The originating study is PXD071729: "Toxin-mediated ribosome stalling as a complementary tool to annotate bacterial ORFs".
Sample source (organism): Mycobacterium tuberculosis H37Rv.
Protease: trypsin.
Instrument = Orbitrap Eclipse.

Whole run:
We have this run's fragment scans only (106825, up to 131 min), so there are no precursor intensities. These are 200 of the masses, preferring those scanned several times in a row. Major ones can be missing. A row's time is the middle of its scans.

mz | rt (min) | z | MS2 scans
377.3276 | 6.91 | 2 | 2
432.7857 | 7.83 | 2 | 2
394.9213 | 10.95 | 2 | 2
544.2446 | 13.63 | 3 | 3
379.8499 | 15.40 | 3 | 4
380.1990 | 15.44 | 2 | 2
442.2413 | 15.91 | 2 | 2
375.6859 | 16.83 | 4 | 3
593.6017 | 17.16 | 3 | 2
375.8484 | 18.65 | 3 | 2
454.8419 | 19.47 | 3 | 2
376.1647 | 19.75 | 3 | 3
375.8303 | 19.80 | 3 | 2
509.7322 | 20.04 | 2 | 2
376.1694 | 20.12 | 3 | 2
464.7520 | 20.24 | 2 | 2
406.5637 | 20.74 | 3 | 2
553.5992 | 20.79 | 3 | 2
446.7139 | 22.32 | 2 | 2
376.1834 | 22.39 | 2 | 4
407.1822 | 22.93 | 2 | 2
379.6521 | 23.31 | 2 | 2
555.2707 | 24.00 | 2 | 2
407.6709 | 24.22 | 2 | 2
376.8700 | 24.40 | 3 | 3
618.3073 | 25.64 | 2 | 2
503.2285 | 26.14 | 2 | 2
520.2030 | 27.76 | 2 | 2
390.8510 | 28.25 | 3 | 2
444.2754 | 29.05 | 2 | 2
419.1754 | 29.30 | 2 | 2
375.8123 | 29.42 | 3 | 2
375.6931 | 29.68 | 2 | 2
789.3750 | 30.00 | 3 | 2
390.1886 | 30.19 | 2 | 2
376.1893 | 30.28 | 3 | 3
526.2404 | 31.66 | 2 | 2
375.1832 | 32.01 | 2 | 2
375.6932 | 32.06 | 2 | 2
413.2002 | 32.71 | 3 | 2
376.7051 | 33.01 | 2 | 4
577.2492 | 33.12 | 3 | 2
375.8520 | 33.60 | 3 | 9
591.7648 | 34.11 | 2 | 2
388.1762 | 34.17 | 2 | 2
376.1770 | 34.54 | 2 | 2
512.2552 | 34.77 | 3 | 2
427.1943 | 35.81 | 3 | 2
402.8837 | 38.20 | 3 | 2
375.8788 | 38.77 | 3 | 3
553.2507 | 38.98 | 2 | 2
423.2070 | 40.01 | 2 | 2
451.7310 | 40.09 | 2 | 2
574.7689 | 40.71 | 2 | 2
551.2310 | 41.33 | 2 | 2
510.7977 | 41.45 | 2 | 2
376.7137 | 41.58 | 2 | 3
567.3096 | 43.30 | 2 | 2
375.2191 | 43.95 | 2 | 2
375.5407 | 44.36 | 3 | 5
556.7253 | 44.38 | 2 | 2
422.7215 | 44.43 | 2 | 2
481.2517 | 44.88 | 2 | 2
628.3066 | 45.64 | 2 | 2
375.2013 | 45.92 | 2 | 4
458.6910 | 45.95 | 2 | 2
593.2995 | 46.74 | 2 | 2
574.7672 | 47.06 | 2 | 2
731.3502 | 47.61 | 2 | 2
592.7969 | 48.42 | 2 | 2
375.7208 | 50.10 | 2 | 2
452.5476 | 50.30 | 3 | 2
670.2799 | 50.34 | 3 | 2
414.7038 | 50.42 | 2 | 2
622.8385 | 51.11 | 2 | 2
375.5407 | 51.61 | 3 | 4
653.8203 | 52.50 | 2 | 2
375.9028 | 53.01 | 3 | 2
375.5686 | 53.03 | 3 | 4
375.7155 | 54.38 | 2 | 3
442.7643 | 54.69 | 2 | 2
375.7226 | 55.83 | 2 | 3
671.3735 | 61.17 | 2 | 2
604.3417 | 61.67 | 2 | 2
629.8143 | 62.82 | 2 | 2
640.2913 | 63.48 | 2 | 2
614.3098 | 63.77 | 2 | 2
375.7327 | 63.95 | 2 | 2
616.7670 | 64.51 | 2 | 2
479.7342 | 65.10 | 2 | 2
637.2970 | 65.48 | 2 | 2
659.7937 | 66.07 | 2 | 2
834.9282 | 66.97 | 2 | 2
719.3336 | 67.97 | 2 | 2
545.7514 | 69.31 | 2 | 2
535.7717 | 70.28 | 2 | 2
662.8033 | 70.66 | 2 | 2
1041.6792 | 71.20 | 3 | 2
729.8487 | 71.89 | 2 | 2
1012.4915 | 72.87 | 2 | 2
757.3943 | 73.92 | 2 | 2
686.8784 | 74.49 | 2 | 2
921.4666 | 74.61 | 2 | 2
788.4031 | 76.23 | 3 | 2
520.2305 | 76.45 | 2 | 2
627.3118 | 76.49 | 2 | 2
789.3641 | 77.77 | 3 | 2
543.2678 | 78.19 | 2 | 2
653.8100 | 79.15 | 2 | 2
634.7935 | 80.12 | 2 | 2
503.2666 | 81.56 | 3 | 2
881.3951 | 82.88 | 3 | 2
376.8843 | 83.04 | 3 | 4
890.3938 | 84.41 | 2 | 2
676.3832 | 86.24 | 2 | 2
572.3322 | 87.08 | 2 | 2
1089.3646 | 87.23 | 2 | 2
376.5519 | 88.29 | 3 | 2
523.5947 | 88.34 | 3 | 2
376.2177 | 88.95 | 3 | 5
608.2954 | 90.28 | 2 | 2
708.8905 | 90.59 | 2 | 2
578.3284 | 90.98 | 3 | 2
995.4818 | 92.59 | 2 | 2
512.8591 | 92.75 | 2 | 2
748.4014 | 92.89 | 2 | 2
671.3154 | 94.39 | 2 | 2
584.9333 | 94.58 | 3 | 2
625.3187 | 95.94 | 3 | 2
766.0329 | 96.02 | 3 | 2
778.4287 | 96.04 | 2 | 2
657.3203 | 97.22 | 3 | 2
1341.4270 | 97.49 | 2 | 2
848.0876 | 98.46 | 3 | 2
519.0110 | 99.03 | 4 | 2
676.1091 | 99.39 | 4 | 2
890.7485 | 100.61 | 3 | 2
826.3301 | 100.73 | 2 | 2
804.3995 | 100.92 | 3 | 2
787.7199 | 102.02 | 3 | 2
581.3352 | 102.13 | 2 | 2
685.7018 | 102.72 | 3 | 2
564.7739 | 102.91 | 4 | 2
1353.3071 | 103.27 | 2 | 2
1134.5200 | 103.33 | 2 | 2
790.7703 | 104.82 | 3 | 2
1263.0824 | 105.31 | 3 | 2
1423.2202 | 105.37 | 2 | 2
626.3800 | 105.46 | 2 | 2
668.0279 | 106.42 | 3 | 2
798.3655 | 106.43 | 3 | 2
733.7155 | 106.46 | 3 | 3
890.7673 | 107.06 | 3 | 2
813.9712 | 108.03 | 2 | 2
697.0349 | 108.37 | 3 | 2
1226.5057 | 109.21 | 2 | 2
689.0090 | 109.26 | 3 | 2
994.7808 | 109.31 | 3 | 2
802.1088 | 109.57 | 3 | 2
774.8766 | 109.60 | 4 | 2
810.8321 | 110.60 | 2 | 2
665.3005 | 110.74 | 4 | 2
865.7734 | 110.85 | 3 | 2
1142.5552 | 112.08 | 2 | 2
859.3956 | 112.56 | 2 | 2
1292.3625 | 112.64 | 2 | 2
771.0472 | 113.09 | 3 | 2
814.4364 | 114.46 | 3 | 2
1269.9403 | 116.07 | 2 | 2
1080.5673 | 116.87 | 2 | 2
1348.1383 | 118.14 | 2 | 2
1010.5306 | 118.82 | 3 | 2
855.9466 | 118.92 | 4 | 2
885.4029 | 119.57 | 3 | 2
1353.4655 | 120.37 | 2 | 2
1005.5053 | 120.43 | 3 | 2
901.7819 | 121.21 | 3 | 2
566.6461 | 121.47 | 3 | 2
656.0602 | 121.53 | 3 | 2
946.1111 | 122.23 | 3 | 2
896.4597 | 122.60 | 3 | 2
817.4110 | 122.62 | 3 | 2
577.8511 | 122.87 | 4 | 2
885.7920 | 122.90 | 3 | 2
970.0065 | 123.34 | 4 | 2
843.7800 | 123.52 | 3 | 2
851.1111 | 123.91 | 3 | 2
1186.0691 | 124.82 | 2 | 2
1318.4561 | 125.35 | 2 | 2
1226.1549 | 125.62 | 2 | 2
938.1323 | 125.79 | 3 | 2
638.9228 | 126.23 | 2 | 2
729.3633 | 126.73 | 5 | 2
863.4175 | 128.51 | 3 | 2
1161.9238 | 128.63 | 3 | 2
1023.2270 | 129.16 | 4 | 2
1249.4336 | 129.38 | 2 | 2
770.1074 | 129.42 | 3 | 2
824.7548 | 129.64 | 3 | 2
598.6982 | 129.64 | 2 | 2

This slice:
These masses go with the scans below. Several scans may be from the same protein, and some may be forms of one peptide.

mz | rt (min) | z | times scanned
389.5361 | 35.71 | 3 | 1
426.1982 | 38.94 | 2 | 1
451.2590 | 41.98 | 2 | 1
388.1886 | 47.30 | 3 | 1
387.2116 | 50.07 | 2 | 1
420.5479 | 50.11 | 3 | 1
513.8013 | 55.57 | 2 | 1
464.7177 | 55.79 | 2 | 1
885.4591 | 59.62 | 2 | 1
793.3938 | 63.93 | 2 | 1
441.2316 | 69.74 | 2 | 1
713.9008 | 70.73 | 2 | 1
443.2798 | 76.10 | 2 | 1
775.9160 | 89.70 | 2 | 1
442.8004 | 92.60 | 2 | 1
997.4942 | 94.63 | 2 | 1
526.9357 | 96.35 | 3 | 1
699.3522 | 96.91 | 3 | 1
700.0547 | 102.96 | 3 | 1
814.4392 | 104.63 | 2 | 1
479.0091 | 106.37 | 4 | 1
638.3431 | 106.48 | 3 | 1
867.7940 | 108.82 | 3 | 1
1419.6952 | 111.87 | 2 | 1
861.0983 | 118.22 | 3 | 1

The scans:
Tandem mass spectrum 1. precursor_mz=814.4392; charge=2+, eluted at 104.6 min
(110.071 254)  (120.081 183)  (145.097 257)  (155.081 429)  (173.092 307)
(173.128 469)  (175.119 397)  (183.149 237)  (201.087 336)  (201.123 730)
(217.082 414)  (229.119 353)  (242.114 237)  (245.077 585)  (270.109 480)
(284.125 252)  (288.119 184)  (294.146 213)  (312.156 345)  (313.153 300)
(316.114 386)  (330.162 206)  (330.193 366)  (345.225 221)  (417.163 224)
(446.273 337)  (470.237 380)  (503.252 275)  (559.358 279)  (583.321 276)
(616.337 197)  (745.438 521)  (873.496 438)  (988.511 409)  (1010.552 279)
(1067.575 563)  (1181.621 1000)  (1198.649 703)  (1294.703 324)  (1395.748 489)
Top hit: VTGTAPIYEILHDAK
Conf.: 90%
Protein: Universal stress protein Rv1636 (Rv1636, P9WFC9)
What each peak is: y10-NH3 = 1181.621; b2 = 201.123; y10 = 1198.649; a2 = 173.128; y8 = 988.511; y4 = 470.237; y5 = 583.321; int PIYE = 503.252; immonium H = 110.071; int PIYEI = 616.337
Likely also present: ATDEAETVEVTINGHQWLTGLR (3+, m/z 814.08): b2 = 173.092; y1 = 175.119; b3 = 288.119; y3 = 345.225; b4 = 417.163; y4 = 446.273; y5 = 559.358; y6 = 745.438; y7 = 873.496; y8 = 1010.552; y9 = 1067.575; y11 = 1294.703; y12 = 1395.748

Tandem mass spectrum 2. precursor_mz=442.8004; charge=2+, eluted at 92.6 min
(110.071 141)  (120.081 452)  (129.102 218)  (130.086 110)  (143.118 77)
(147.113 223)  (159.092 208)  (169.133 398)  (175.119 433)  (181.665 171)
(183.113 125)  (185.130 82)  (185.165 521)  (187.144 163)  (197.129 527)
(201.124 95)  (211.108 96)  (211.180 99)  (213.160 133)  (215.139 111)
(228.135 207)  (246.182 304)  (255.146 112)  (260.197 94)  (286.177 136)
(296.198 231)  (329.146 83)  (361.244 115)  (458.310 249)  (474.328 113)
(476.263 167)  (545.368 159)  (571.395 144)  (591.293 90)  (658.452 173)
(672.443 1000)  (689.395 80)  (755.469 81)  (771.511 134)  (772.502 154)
Top hit: IVTLAVLR
Conf.: 95%
Protein: Cytidylate kinase (cmk, P9WPA9)
What each peak is: y6 = 672.443; a2 = 185.165; y1 = 175.119; y4 = 458.310; b3-H2O = 296.198; y5 = 571.395; int TLA = 286.177; y7 = 771.511; b2 = 213.160
Likely also present: LNLALTLK (2+, m/z 443.29): y1 = 147.113; b2 = 228.135; y2 = 260.197; y3 = 361.244; y4 = 474.328; y5 = 545.368; y6 = 658.452

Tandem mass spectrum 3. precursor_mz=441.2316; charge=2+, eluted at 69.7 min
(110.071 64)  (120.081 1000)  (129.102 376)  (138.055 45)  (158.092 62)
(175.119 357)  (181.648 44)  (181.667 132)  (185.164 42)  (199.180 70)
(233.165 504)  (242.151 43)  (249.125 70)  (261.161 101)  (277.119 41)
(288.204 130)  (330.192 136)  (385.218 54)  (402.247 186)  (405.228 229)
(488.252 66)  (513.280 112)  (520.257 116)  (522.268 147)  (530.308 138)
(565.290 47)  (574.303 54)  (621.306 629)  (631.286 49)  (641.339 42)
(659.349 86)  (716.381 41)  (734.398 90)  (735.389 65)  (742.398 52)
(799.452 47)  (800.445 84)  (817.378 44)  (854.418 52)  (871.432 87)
Top hit: FLTDMVR
Conf.: 99%
Protein: Uncharacterized oxidoreductase Rv2298 (Rv2298, P9WQA7)
What each peak is: immonium F = 120.081; y5 = 621.306; a2 = 233.165; y1 = 175.119; y3 = 405.228; y4 = 520.257; b2 = 261.161; y6 = 734.398; y1-NH3 = 158.092; y6-H2O = 716.381

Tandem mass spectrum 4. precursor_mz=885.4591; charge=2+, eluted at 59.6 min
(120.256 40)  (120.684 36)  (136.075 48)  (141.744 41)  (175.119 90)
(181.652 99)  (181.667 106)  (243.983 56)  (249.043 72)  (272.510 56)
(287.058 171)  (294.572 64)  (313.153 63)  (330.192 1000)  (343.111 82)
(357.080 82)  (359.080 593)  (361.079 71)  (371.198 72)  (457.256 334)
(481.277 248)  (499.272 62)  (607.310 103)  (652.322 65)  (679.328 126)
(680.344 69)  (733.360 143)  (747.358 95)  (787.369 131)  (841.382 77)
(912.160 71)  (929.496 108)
Top hit: no reliable match

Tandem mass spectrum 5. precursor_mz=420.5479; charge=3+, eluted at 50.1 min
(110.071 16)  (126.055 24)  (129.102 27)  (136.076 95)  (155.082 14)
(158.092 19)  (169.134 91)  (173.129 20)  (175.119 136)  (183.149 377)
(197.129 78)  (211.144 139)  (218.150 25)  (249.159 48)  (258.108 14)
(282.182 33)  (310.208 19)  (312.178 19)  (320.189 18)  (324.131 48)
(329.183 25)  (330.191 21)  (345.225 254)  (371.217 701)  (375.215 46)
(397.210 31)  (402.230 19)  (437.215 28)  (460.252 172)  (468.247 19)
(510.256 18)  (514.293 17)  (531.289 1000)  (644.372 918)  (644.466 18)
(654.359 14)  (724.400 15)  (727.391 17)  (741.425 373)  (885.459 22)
Top hit: ADHLIEAYEAK
Conf.: 90%
Protein: Glycine--tRNA ligase (glyQS, P9WFV7)
What each peak is: immonium Y = 136.076; b3 = 324.131; b4 = 437.215; y1-H2O = 129.102; y2 = 218.150; y3-H2O = 329.183; y4 = 510.256; immonium H = 110.071
Likely also present: VPLADAVR (2+, m/z 420.75): y1 = 175.119; b2 = 197.129; y3 = 345.225; y4 = 460.252; y5 = 531.289; y6 = 644.372; y7 = 741.425

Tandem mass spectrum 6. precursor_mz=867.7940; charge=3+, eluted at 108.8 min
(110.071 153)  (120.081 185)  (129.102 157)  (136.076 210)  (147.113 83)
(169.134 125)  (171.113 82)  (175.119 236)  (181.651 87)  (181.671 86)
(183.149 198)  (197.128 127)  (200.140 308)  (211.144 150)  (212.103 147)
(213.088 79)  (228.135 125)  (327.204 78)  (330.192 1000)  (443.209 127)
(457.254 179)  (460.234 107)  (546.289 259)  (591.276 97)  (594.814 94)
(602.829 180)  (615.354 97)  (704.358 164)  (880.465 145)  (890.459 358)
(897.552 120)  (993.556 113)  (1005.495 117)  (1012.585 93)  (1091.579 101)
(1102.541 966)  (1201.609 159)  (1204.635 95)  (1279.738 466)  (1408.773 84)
Top hit: IPLYQIHQPNPVVPDSVIMPGMR
Conf.: 99%
Protein: Uncharacterized oxidoreductase Rv2298 (Rv2298, P9WQA7)
What each peak is: y10 = 1102.541; y8 = 890.459; y1 = 175.119; immonium Y = 136.076; a2 = 183.149; b10++ = 602.829; y6 = 704.358; y11 = 1201.609; immonium H = 110.071; b2 = 211.144; int PN = 212.103; int PV = 197.128; y4-NH3 = 443.209; int PV-CO = 169.134; y9 = 1005.495; b8 = 993.556; y4 = 460.234; y5 = 591.276; b5 = 615.354; int PD = 213.088

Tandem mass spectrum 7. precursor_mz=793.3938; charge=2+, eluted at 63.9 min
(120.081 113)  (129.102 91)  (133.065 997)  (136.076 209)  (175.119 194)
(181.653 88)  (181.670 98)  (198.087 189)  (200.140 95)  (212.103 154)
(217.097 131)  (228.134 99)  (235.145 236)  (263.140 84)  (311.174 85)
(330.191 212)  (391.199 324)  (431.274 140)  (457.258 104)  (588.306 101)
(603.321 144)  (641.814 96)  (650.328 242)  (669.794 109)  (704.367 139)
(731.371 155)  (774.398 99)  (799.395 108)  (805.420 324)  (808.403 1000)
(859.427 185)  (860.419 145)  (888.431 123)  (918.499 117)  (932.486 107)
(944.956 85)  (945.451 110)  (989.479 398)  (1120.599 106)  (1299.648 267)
Top hit: ASGAPNVTNWGTGTPR
Conf.: 90%
Protein: GDP-L-fucose synthase (epiA, P71791)
What each peak is: y9 = 989.479; y12 = 1299.648; y12++ = 650.328; y1 = 175.119; b3-H2O = 198.087; y8 = 888.431; y6 = 588.306; y7 = 774.398; y12-NH3++ = 641.814; int PNV = 311.174

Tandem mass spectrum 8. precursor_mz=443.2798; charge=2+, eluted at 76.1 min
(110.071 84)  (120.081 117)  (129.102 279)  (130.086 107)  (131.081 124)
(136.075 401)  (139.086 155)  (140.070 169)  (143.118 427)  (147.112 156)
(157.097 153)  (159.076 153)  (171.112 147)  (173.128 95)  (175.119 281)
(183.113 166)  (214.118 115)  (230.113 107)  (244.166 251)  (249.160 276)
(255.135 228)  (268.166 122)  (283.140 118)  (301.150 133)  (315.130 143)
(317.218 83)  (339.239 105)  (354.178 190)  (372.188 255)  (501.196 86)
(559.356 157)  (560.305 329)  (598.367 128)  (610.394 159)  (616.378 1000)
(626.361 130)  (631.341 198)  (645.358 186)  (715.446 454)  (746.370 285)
Top hit: GLVGSALLR
Conf.: 99%
Protein: GDP-L-fucose synthase (epiA, P71791)
What each peak is: y6 = 616.378; y7 = 715.446; a2 = 143.118; y1 = 175.119; y5 = 559.356; b2 = 171.112
Likely also present: SAAAALVDAGADAVK (3+, m/z 443.91): y1 = 147.112; b2 = 159.076; b3 = 230.113; b4 = 301.150; y3 = 317.218; b5 = 372.188; y6 = 560.305; y7 = 631.341; y8 = 746.370

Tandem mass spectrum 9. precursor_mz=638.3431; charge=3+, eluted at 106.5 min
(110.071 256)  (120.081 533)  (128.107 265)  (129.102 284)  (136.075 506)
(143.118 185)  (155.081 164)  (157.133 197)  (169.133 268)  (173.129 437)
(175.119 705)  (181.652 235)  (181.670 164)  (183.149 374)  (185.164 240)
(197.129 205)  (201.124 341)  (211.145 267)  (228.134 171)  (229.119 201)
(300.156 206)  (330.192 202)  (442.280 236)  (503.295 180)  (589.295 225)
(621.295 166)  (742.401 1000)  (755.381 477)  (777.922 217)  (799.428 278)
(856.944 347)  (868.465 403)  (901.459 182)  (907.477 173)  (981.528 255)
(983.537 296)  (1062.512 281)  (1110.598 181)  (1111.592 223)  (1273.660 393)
Compared with scan 1, the neutral mass is about 285.14 Da heavier. Shared peaks include scan 1's b2. Moved by the same mass: scan 1's y4 to 755.381 (y6 here), y5 to 868.465 (y7 here), y8 to 1273.660 (y10 here).
Top hit: VTGTAPIYEILHDAKER
Conf.: 99%
Protein: Universal stress protein Rv1636 (Rv1636, P9WFC9)
What each peak is: y12++ = 742.401; y1 = 175.119; immonium Y = 136.075; y6 = 755.381; a2 = 173.129; y7 = 868.465; y10 = 1273.660; int PI-CO = 183.149; y15++ = 856.944; b2 = 201.124; int PI = 211.145; immonium H = 110.071; y9 13C = 1111.592; y13++ = 777.922; y9 = 1110.598; y4 = 503.295; y16++ = 907.477

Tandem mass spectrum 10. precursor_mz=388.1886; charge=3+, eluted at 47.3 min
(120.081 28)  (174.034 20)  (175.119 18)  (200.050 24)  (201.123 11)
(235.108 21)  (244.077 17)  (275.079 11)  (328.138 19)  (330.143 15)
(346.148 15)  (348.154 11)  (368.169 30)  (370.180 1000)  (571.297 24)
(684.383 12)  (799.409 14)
Top hit: TDFDLSTHAR
Conf.: 90%
Protein: Glycine--tRNA ligase (glyQS, P9WFV7)
What each peak is: immonium F = 120.081; y5 = 571.297; y1 = 175.119; y7 = 799.409; y6 = 684.383

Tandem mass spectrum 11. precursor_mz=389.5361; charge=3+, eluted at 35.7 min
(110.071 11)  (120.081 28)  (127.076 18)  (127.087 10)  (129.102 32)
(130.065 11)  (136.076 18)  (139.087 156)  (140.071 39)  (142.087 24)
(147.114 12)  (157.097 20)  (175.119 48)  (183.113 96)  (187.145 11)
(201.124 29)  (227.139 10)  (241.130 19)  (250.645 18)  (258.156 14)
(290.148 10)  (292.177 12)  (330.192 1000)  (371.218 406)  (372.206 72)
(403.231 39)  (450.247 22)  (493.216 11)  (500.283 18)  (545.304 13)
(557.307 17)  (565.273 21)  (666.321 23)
Top hit: NAHTSVGPLDR
Conf.: 90%
Protein: GDP-L-fucose synthase (epiA, P71791)
What each peak is: y7++ = 372.206; y1 = 175.119; y3 = 403.231; y4 = 500.283; y4++ = 250.645; y5 = 557.307; b5-H2O = 493.216; immonium H = 110.071; y2 = 290.148

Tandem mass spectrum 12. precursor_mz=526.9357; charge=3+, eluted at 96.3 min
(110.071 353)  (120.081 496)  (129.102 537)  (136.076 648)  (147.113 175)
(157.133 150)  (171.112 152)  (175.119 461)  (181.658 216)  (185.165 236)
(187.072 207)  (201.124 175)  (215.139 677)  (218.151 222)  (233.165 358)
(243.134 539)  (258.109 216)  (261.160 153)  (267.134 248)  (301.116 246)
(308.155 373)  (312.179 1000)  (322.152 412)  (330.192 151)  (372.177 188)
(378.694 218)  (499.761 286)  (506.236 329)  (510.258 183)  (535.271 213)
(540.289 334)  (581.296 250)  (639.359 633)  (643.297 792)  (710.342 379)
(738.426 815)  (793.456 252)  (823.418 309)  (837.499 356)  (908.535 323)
Against scan 5, the neutral mass is about 319.16 Da heavier. Shared peaks include scan 5's y2 and y4. Shifted by that mass: that scan's b3 to 643.297 (b5 here).
Top hit: YRADHLIEAYEAK
Conf.: 99%
Protein: Glycine--tRNA ligase (glyQS, P9WFV7)
What each peak is: b5 = 643.297; immonium Y = 136.076; y1-H2O = 129.102; b5++ = 322.152; y6 = 710.342; immonium H = 110.071; b4 = 506.236; y7 = 823.418; b8++ = 499.761; y5 = 581.296; y2 = 218.151; b6++ = 378.694; b9++ = 535.271; y4 = 510.258; y1 = 147.113; y2-NH3 = 201.124
Likely also present: IEELGEAVVVIDHR (3+, m/z 526.95): y1 = 175.119; b2 = 243.134; y2 = 312.179; b3 = 372.177; y4 = 540.289; y5 = 639.359; y6 = 738.426; y7 = 837.499; y8 = 908.535

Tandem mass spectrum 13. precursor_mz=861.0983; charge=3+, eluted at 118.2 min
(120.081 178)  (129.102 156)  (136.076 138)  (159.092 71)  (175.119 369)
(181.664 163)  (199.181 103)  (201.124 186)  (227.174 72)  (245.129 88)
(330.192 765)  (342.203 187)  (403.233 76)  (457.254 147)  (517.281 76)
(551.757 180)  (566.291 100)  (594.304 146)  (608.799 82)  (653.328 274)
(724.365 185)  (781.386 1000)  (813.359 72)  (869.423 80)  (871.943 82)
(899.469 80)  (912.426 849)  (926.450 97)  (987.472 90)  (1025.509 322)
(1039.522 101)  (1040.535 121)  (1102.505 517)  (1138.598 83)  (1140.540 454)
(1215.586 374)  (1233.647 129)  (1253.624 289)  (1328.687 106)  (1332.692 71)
Top hit: LKQETDGSGADIILDIMGASYLDR
Conf.: 99%
Protein: Probable oxidoreductase (Rv3777, P72043)
What each peak is: y7 = 781.386; y8 = 912.426; b11 = 1102.505; y10 = 1140.540; b12 = 1215.586; y1 = 175.119; y9 = 1025.509; y11 = 1253.624; y5 = 653.328; int DII = 342.203; y6 = 724.365; b11++ = 551.757; immonium Y = 136.076; b13 = 1328.687; int II-CO = 199.181; y4 = 566.291; b10 = 987.472; y3 = 403.233; int II = 227.174

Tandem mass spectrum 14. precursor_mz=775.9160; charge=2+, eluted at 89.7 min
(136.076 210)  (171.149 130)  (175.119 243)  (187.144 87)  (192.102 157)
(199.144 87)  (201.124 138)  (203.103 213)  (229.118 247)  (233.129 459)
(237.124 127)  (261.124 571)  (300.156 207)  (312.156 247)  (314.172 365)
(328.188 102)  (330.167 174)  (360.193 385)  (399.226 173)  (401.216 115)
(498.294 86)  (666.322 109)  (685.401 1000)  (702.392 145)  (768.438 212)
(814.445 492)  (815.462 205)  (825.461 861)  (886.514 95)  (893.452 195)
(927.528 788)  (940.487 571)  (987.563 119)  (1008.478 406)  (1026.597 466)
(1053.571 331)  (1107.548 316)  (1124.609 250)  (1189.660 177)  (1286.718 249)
Top hit: YTPYVIEPAAGLTR
Conf.: 99%
Protein: Glycine--tRNA ligase (glyQS, P9WFV7)
What each peak is: y7 = 685.401; y9 = 927.528; y8 = 814.445; y10 = 1026.597; int PYV = 360.193; y12 = 1286.718; y1 = 175.119; immonium Y = 136.076; y11 = 1189.660; a2 = 237.124
Likely also present: VVDLAIDGPAGPIGTR (2+, m/z 775.93): b2 = 199.144; b3 = 314.172; b5 = 498.294; y8 = 768.438; y9 = 825.461; y10 = 940.487; y11 = 1053.571; y12 = 1124.609

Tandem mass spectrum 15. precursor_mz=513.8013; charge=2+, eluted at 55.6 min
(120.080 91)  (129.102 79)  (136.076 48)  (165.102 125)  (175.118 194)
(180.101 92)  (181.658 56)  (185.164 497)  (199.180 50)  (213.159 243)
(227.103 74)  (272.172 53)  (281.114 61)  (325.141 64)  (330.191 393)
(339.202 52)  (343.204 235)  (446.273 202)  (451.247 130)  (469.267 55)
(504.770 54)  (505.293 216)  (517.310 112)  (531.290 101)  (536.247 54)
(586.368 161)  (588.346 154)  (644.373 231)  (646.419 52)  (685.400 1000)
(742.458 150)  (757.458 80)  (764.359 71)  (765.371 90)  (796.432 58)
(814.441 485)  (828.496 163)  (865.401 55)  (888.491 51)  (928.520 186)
Compared with scan 14, the neutral mass is about 524.23 Da lighter. Recurring here: scan 14's y1, y7 and y8.
Top hit: VIEPAAGLTR
Conf.: 99%
Protein: Glycine--tRNA ligase (glyQS, P9WFV7)
What each peak is: y7 = 685.400; a2 = 185.164; y8 = 814.441; b2 = 213.159; y7++ = 343.204; precursor-NH3++ = 505.293; y4 = 446.273; y1 = 175.118; y6 = 588.346; y5 = 517.310; int EP = 227.103; y8-H2O = 796.432

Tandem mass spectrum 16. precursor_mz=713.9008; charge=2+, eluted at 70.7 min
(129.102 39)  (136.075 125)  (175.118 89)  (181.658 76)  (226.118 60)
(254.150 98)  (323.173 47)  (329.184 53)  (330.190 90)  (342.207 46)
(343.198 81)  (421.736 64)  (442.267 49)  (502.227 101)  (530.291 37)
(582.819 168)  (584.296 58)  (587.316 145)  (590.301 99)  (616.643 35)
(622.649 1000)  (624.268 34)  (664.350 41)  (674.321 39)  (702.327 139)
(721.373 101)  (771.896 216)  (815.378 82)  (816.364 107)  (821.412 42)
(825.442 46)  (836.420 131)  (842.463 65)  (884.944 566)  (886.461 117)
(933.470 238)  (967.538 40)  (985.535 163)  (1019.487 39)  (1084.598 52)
Top hit: LSAAVVAIDGPAGTGK
Conf.: 90%
Protein: Cytidylate kinase (cmk, P9WPA9)
What each peak is: y11 = 985.535; y7 = 587.316; y10 = 886.461; b3-H2O = 254.150; b4 = 343.198; y12 = 1084.598; b5 = 442.267; y1-H2O = 129.102; y6 = 530.291

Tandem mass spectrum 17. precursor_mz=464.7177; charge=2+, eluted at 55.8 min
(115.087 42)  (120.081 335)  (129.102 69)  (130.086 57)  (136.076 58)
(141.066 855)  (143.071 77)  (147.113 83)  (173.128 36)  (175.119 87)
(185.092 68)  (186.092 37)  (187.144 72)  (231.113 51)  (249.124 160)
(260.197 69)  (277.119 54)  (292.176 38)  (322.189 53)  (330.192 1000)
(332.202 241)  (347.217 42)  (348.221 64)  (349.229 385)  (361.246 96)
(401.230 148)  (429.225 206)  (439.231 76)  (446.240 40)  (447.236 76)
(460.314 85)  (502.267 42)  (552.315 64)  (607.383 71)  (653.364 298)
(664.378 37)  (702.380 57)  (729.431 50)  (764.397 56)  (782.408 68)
Top hit: EFNM(ox)MLK
Conf.: 45%
Other candidates: EFNMM(ox)LK (confidence 45%)
The peaks do not settle the modification site.
Protein: Glycine--tRNA ligase (glyQS, P9WFV7)
What each peak is (first sequence): immonium F = 120.081; a2 = 249.124; y1 = 147.113; y1-H2O = 129.102; y2 = 260.197; y1-NH3 = 130.086; b2 = 277.119

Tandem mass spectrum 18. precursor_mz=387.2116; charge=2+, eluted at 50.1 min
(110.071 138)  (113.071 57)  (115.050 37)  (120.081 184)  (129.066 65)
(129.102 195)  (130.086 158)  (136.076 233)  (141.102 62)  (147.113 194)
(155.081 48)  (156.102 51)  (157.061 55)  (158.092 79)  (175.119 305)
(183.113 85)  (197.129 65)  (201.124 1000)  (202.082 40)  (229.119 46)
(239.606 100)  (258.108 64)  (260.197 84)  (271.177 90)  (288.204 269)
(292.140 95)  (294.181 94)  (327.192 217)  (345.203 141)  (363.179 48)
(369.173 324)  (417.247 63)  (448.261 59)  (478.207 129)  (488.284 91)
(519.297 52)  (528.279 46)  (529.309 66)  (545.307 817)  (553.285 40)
Top hit: DLGAELR
Conf.: 99%
Protein: Glycine--tRNA ligase (glyQS, P9WFV7)
What each peak is: a2 = 201.124; y5 = 545.307; y1 = 175.119; y2 = 288.204; y4 = 488.284; y2-NH3 = 271.177; y1-NH3 = 158.092; int GA = 129.066; int GAE = 258.108; y3 = 417.247; y5-NH3 = 528.279; b2 = 229.119

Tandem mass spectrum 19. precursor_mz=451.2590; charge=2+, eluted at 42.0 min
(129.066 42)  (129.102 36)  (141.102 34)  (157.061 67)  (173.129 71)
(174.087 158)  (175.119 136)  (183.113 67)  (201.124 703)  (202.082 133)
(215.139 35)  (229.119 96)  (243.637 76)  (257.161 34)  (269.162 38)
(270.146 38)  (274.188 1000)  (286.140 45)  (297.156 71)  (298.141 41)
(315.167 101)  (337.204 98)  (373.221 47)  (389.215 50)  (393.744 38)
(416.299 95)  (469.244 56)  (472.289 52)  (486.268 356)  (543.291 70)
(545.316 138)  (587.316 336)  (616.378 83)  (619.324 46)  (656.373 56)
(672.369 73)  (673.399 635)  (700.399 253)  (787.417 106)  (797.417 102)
Compared with scan 18, the neutral mass is about 128.09 Da heavier. Recurring here: that scan's b2. Shifted by that mass: scan 18's y2 to 416.299 (y3 here), y4 to 616.378 (y5 here), y5 to 673.399 (y6 here).
Top hit: DLGAELRK
Conf.: 95%
Protein: Glycine--tRNA ligase (glyQS, P9WFV7)
What each peak is: a2 = 201.124; y6 = 673.399; y6++ = 337.204; b2 = 229.119; y3 = 416.299; y5 = 616.378; y6-NH3 = 656.373; b3 = 286.140; y7++ = 393.744; y1-H2O = 129.102
Likely also present: NSLTPDVR (2+, m/z 451.24): y1 = 175.119; b2 = 202.082; y2 = 274.188; b3 = 315.167; y3 = 389.215; y4 = 486.268; y5 = 587.316; y6 = 700.399

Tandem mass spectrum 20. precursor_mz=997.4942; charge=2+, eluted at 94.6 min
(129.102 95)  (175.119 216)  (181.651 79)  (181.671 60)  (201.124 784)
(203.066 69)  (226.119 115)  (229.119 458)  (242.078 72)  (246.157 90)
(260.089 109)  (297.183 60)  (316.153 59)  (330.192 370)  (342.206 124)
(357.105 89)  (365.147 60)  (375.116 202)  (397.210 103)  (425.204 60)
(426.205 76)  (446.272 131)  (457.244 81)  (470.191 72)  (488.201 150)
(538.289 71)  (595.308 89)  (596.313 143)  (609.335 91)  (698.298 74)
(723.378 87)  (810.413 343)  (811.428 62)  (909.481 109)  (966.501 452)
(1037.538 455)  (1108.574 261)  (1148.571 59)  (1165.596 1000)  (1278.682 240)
Top hit: DLLDSGDIGAAGVSNYSLAR
Conf.: 99%
Protein: Uncharacterized oxidoreductase Rv2298 (Rv2298, P9WQA7)
What each peak is: y12 = 1165.596; a2 = 201.124; b2 = 229.119; y10 = 1037.538; y9 = 966.501; y7 = 810.413; y11 = 1108.574; y13 = 1278.682; y1 = 175.119; int DSGD = 375.116; y4 = 446.272; b3 = 342.206; y8 = 909.481; int DSG = 260.089; y5 = 609.335; y2 = 246.157; y6 = 723.378; b7-H2O = 698.298; int DSG-H2O = 242.078; int DS = 203.066; int SNY = 365.147; y12-NH3 = 1148.571; int LDS = 316.153

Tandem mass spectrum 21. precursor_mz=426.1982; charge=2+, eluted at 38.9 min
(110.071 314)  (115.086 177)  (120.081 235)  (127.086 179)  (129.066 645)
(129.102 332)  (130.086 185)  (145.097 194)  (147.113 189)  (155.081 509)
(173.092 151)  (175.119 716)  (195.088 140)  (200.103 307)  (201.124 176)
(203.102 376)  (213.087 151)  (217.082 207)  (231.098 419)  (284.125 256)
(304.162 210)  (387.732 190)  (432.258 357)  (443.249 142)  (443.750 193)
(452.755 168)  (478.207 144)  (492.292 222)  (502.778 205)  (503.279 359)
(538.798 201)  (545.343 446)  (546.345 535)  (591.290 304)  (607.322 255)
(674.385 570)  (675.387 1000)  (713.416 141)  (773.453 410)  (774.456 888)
Top hit: DEDFVAR
Conf.: 90%
Protein: Probable oxidoreductase (Rv3777, P72043)
What each peak is: y1 = 175.119; y5 = 607.322; immonium F = 120.081; y4 = 492.292; y5++ = 304.162; a2 = 217.082
Likely also present: AGAATEVELKER (3+, m/z 425.23): b2 = 129.066; b3 = 200.103; y3 = 432.258; y4 = 545.343; y5 = 674.385; y6 = 773.453

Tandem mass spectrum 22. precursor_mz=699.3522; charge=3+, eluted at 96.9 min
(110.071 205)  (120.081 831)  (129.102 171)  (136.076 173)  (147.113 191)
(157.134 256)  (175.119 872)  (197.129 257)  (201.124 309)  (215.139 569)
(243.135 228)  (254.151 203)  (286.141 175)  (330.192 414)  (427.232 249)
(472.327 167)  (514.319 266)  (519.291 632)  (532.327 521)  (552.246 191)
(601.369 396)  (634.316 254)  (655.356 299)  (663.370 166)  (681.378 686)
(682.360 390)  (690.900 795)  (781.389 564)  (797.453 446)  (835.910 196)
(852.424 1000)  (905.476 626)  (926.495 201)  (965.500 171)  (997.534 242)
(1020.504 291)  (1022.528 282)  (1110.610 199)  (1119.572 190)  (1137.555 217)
Top hit: DLGAQITINYRDEDFVAR
Conf.: 60%
Other candidates: none of these (confidence 40%)
Protein: Probable oxidoreductase (Rv3777, P72043), if the peptide is right
What each peak is: y1 = 175.119; immonium F = 120.081; a2 = 201.124; b9 = 926.495; b3 = 286.141; immonium Y = 136.076
Likely also present: RVLIAEDEALIR (2+, m/z 699.41): y4 = 472.327; y5 = 601.369; b7 = 797.453; b9 = 997.534; b10 = 1110.610

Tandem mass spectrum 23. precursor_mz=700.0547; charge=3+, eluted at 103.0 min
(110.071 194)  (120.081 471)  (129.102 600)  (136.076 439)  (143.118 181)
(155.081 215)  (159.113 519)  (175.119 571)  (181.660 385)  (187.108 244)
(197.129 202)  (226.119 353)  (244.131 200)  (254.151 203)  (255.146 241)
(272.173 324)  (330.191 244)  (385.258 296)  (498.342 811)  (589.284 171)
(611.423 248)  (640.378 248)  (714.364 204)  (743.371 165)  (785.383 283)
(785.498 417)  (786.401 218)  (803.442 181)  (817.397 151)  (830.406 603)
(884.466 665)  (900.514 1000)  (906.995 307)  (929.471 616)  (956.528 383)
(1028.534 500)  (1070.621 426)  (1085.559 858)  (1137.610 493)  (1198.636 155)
Top hit: SVVTGRDDVVGIDSSIILPR
Conf.: 99%
Protein: Glycine--tRNA ligase (glyQS, P9WFV7)
What each peak is: y8 = 900.514; b11 = 1085.559; y4 = 498.342; b9 = 929.471; b8 = 830.406; y1 = 175.119; a2 = 159.113; b10 = 1028.534; y10 = 1070.621; y7 = 785.498; y18++ = 956.528; y2 = 272.173; y17++ = 906.995; y3 = 385.258; y5 = 611.423; b2 = 187.108; y2-NH3 = 255.146; b12 = 1198.636

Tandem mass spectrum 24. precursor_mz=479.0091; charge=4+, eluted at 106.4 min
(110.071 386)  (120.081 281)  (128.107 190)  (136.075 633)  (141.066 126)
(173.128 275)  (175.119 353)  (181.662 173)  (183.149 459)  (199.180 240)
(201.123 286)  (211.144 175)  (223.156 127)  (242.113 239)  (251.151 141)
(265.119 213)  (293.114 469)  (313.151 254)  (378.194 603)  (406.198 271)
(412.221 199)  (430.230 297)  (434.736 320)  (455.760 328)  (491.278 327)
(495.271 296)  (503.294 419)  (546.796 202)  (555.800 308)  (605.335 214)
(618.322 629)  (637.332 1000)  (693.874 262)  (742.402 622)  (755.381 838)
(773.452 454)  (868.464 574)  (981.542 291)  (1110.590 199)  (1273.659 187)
Same neutral mass as scan 9, in a different charge state and at about the same time. Recurring here: that scan's b2, y1, y4, y6, y7, y9, y10 and y12++.
Top hit: VTGTAPIYEILHDAKER
Conf.: 99%
Protein: Universal stress protein Rv1636 (Rv1636, P9WFC9)
What each peak is: y10++ = 637.332; y6 = 755.381; immonium Y = 136.075; y5 = 618.322; y12++ = 742.402; y6++ = 378.194; y7 = 868.464; int YE = 293.114; int PI-CO = 183.149; y4 = 503.294; immonium H = 110.071; y1 = 175.119; y8++ = 491.278; y7++ = 434.736; y9++ = 555.800; b5 = 430.230; y12+++ = 495.271; y8 = 981.542; b2 = 201.123; a2 = 173.128; int IYE = 406.198; y11++ = 693.874; int YE-CO = 265.119; y9-H2O++ = 546.796; b5-H2O = 412.221; y9 = 1110.590; y10 = 1273.659; int PI = 211.144; int LH = 251.151; int LH-CO = 223.156

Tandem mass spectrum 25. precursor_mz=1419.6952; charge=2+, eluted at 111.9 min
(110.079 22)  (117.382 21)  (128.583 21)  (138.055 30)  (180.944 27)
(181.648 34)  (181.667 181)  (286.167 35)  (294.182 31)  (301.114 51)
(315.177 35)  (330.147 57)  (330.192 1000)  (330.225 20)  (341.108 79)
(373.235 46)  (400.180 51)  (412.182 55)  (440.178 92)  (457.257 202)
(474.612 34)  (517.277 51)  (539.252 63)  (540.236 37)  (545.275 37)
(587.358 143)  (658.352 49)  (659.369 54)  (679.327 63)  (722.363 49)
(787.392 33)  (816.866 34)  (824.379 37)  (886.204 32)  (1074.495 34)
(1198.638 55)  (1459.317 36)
Top hit: not identified

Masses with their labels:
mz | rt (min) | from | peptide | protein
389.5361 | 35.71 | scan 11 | NAHTSVGPLDR | epiA
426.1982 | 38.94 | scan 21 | DEDFVAR | Probable oxidoreductase (P72043)
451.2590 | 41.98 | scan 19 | DLGAELRK | glyQS
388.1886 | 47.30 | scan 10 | TDFDLSTHAR | glyQS
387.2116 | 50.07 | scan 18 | DLGAELR | glyQS
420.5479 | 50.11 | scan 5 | ADHLIEAYEAK | glyQS
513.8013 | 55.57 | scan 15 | VIEPAAGLTR | glyQS
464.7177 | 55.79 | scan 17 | EFNM(ox)MLK (site uncertain) | glyQS
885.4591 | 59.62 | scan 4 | unassigned | -
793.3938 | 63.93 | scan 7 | ASGAPNVTNWGTGTPR | epiA
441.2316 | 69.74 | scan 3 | FLTDMVR | Rv2298
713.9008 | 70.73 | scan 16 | LSAAVVAIDGPAGTGK | cmk
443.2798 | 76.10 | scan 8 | GLVGSALLR | epiA
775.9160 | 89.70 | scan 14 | YTPYVIEPAAGLTR | glyQS
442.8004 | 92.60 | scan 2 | IVTLAVLR | cmk
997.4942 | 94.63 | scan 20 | DLLDSGDIGAAGVSNYSLAR | Rv2298
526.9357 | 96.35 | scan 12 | YRADHLIEAYEAK | glyQS
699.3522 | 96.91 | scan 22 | DLGAQITINYRDEDFVAR (uncertain) | Probable oxidoreductase (P72043), if the peptide is right
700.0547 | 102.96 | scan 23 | SVVTGRDDVVGIDSSIILPR | glyQS
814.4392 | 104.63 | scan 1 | VTGTAPIYEILHDAK | Rv1636
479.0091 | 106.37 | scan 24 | VTGTAPIYEILHDAKER | Rv1636
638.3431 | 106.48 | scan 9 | VTGTAPIYEILHDAKER | Rv1636
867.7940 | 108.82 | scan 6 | IPLYQIHQPNPVVPDSVIMPGMR | Rv2298
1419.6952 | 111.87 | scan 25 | unassigned | -
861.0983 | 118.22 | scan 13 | LKQETDGSGADIILDIMGASYLDR | Probable oxidoreductase (P72043)

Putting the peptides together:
- Scans 1, 9 and 24: 2 peptides of Universal stress protein Rv1636 (Rv1636, P9WFC9). These scans cover residues 60-76 of its 146 residues.
- Scans 2 and 16: 2 peptides of Cytidylate kinase (cmk, P9WPA9). These scans cover residues 4-19 and 43-50 of its 230 residues.
- Scans 3, 6 and 20: 3 peptides of Uncharacterized oxidoreductase Rv2298 (Rv2298, P9WQA7). These scans cover residues 111-153 and 311-317 of its 323 residues.
- Scans 5, 10, 12, 14, 15, 17, 18, 19 and 23: 9 peptides of Glycine--tRNA ligase (glyQS, P9WFV7). These scans cover residues 56-75, 101-113, 141-147, 292-301, 318-331 and 387-394 of its 463 residues.
- Scans 7, 8 and 11: 3 peptides of GDP-L-fucose synthase (epiA, P71791). These scans cover residues 2-12, 23-31 and 203-218 of its 322 residues.
- Scans 13 and 21: 2 peptides of Probable oxidoreductase (Rv3777, P72043). These scans cover residues 193-223 of its 328 residues. Scan 22 may belong here too.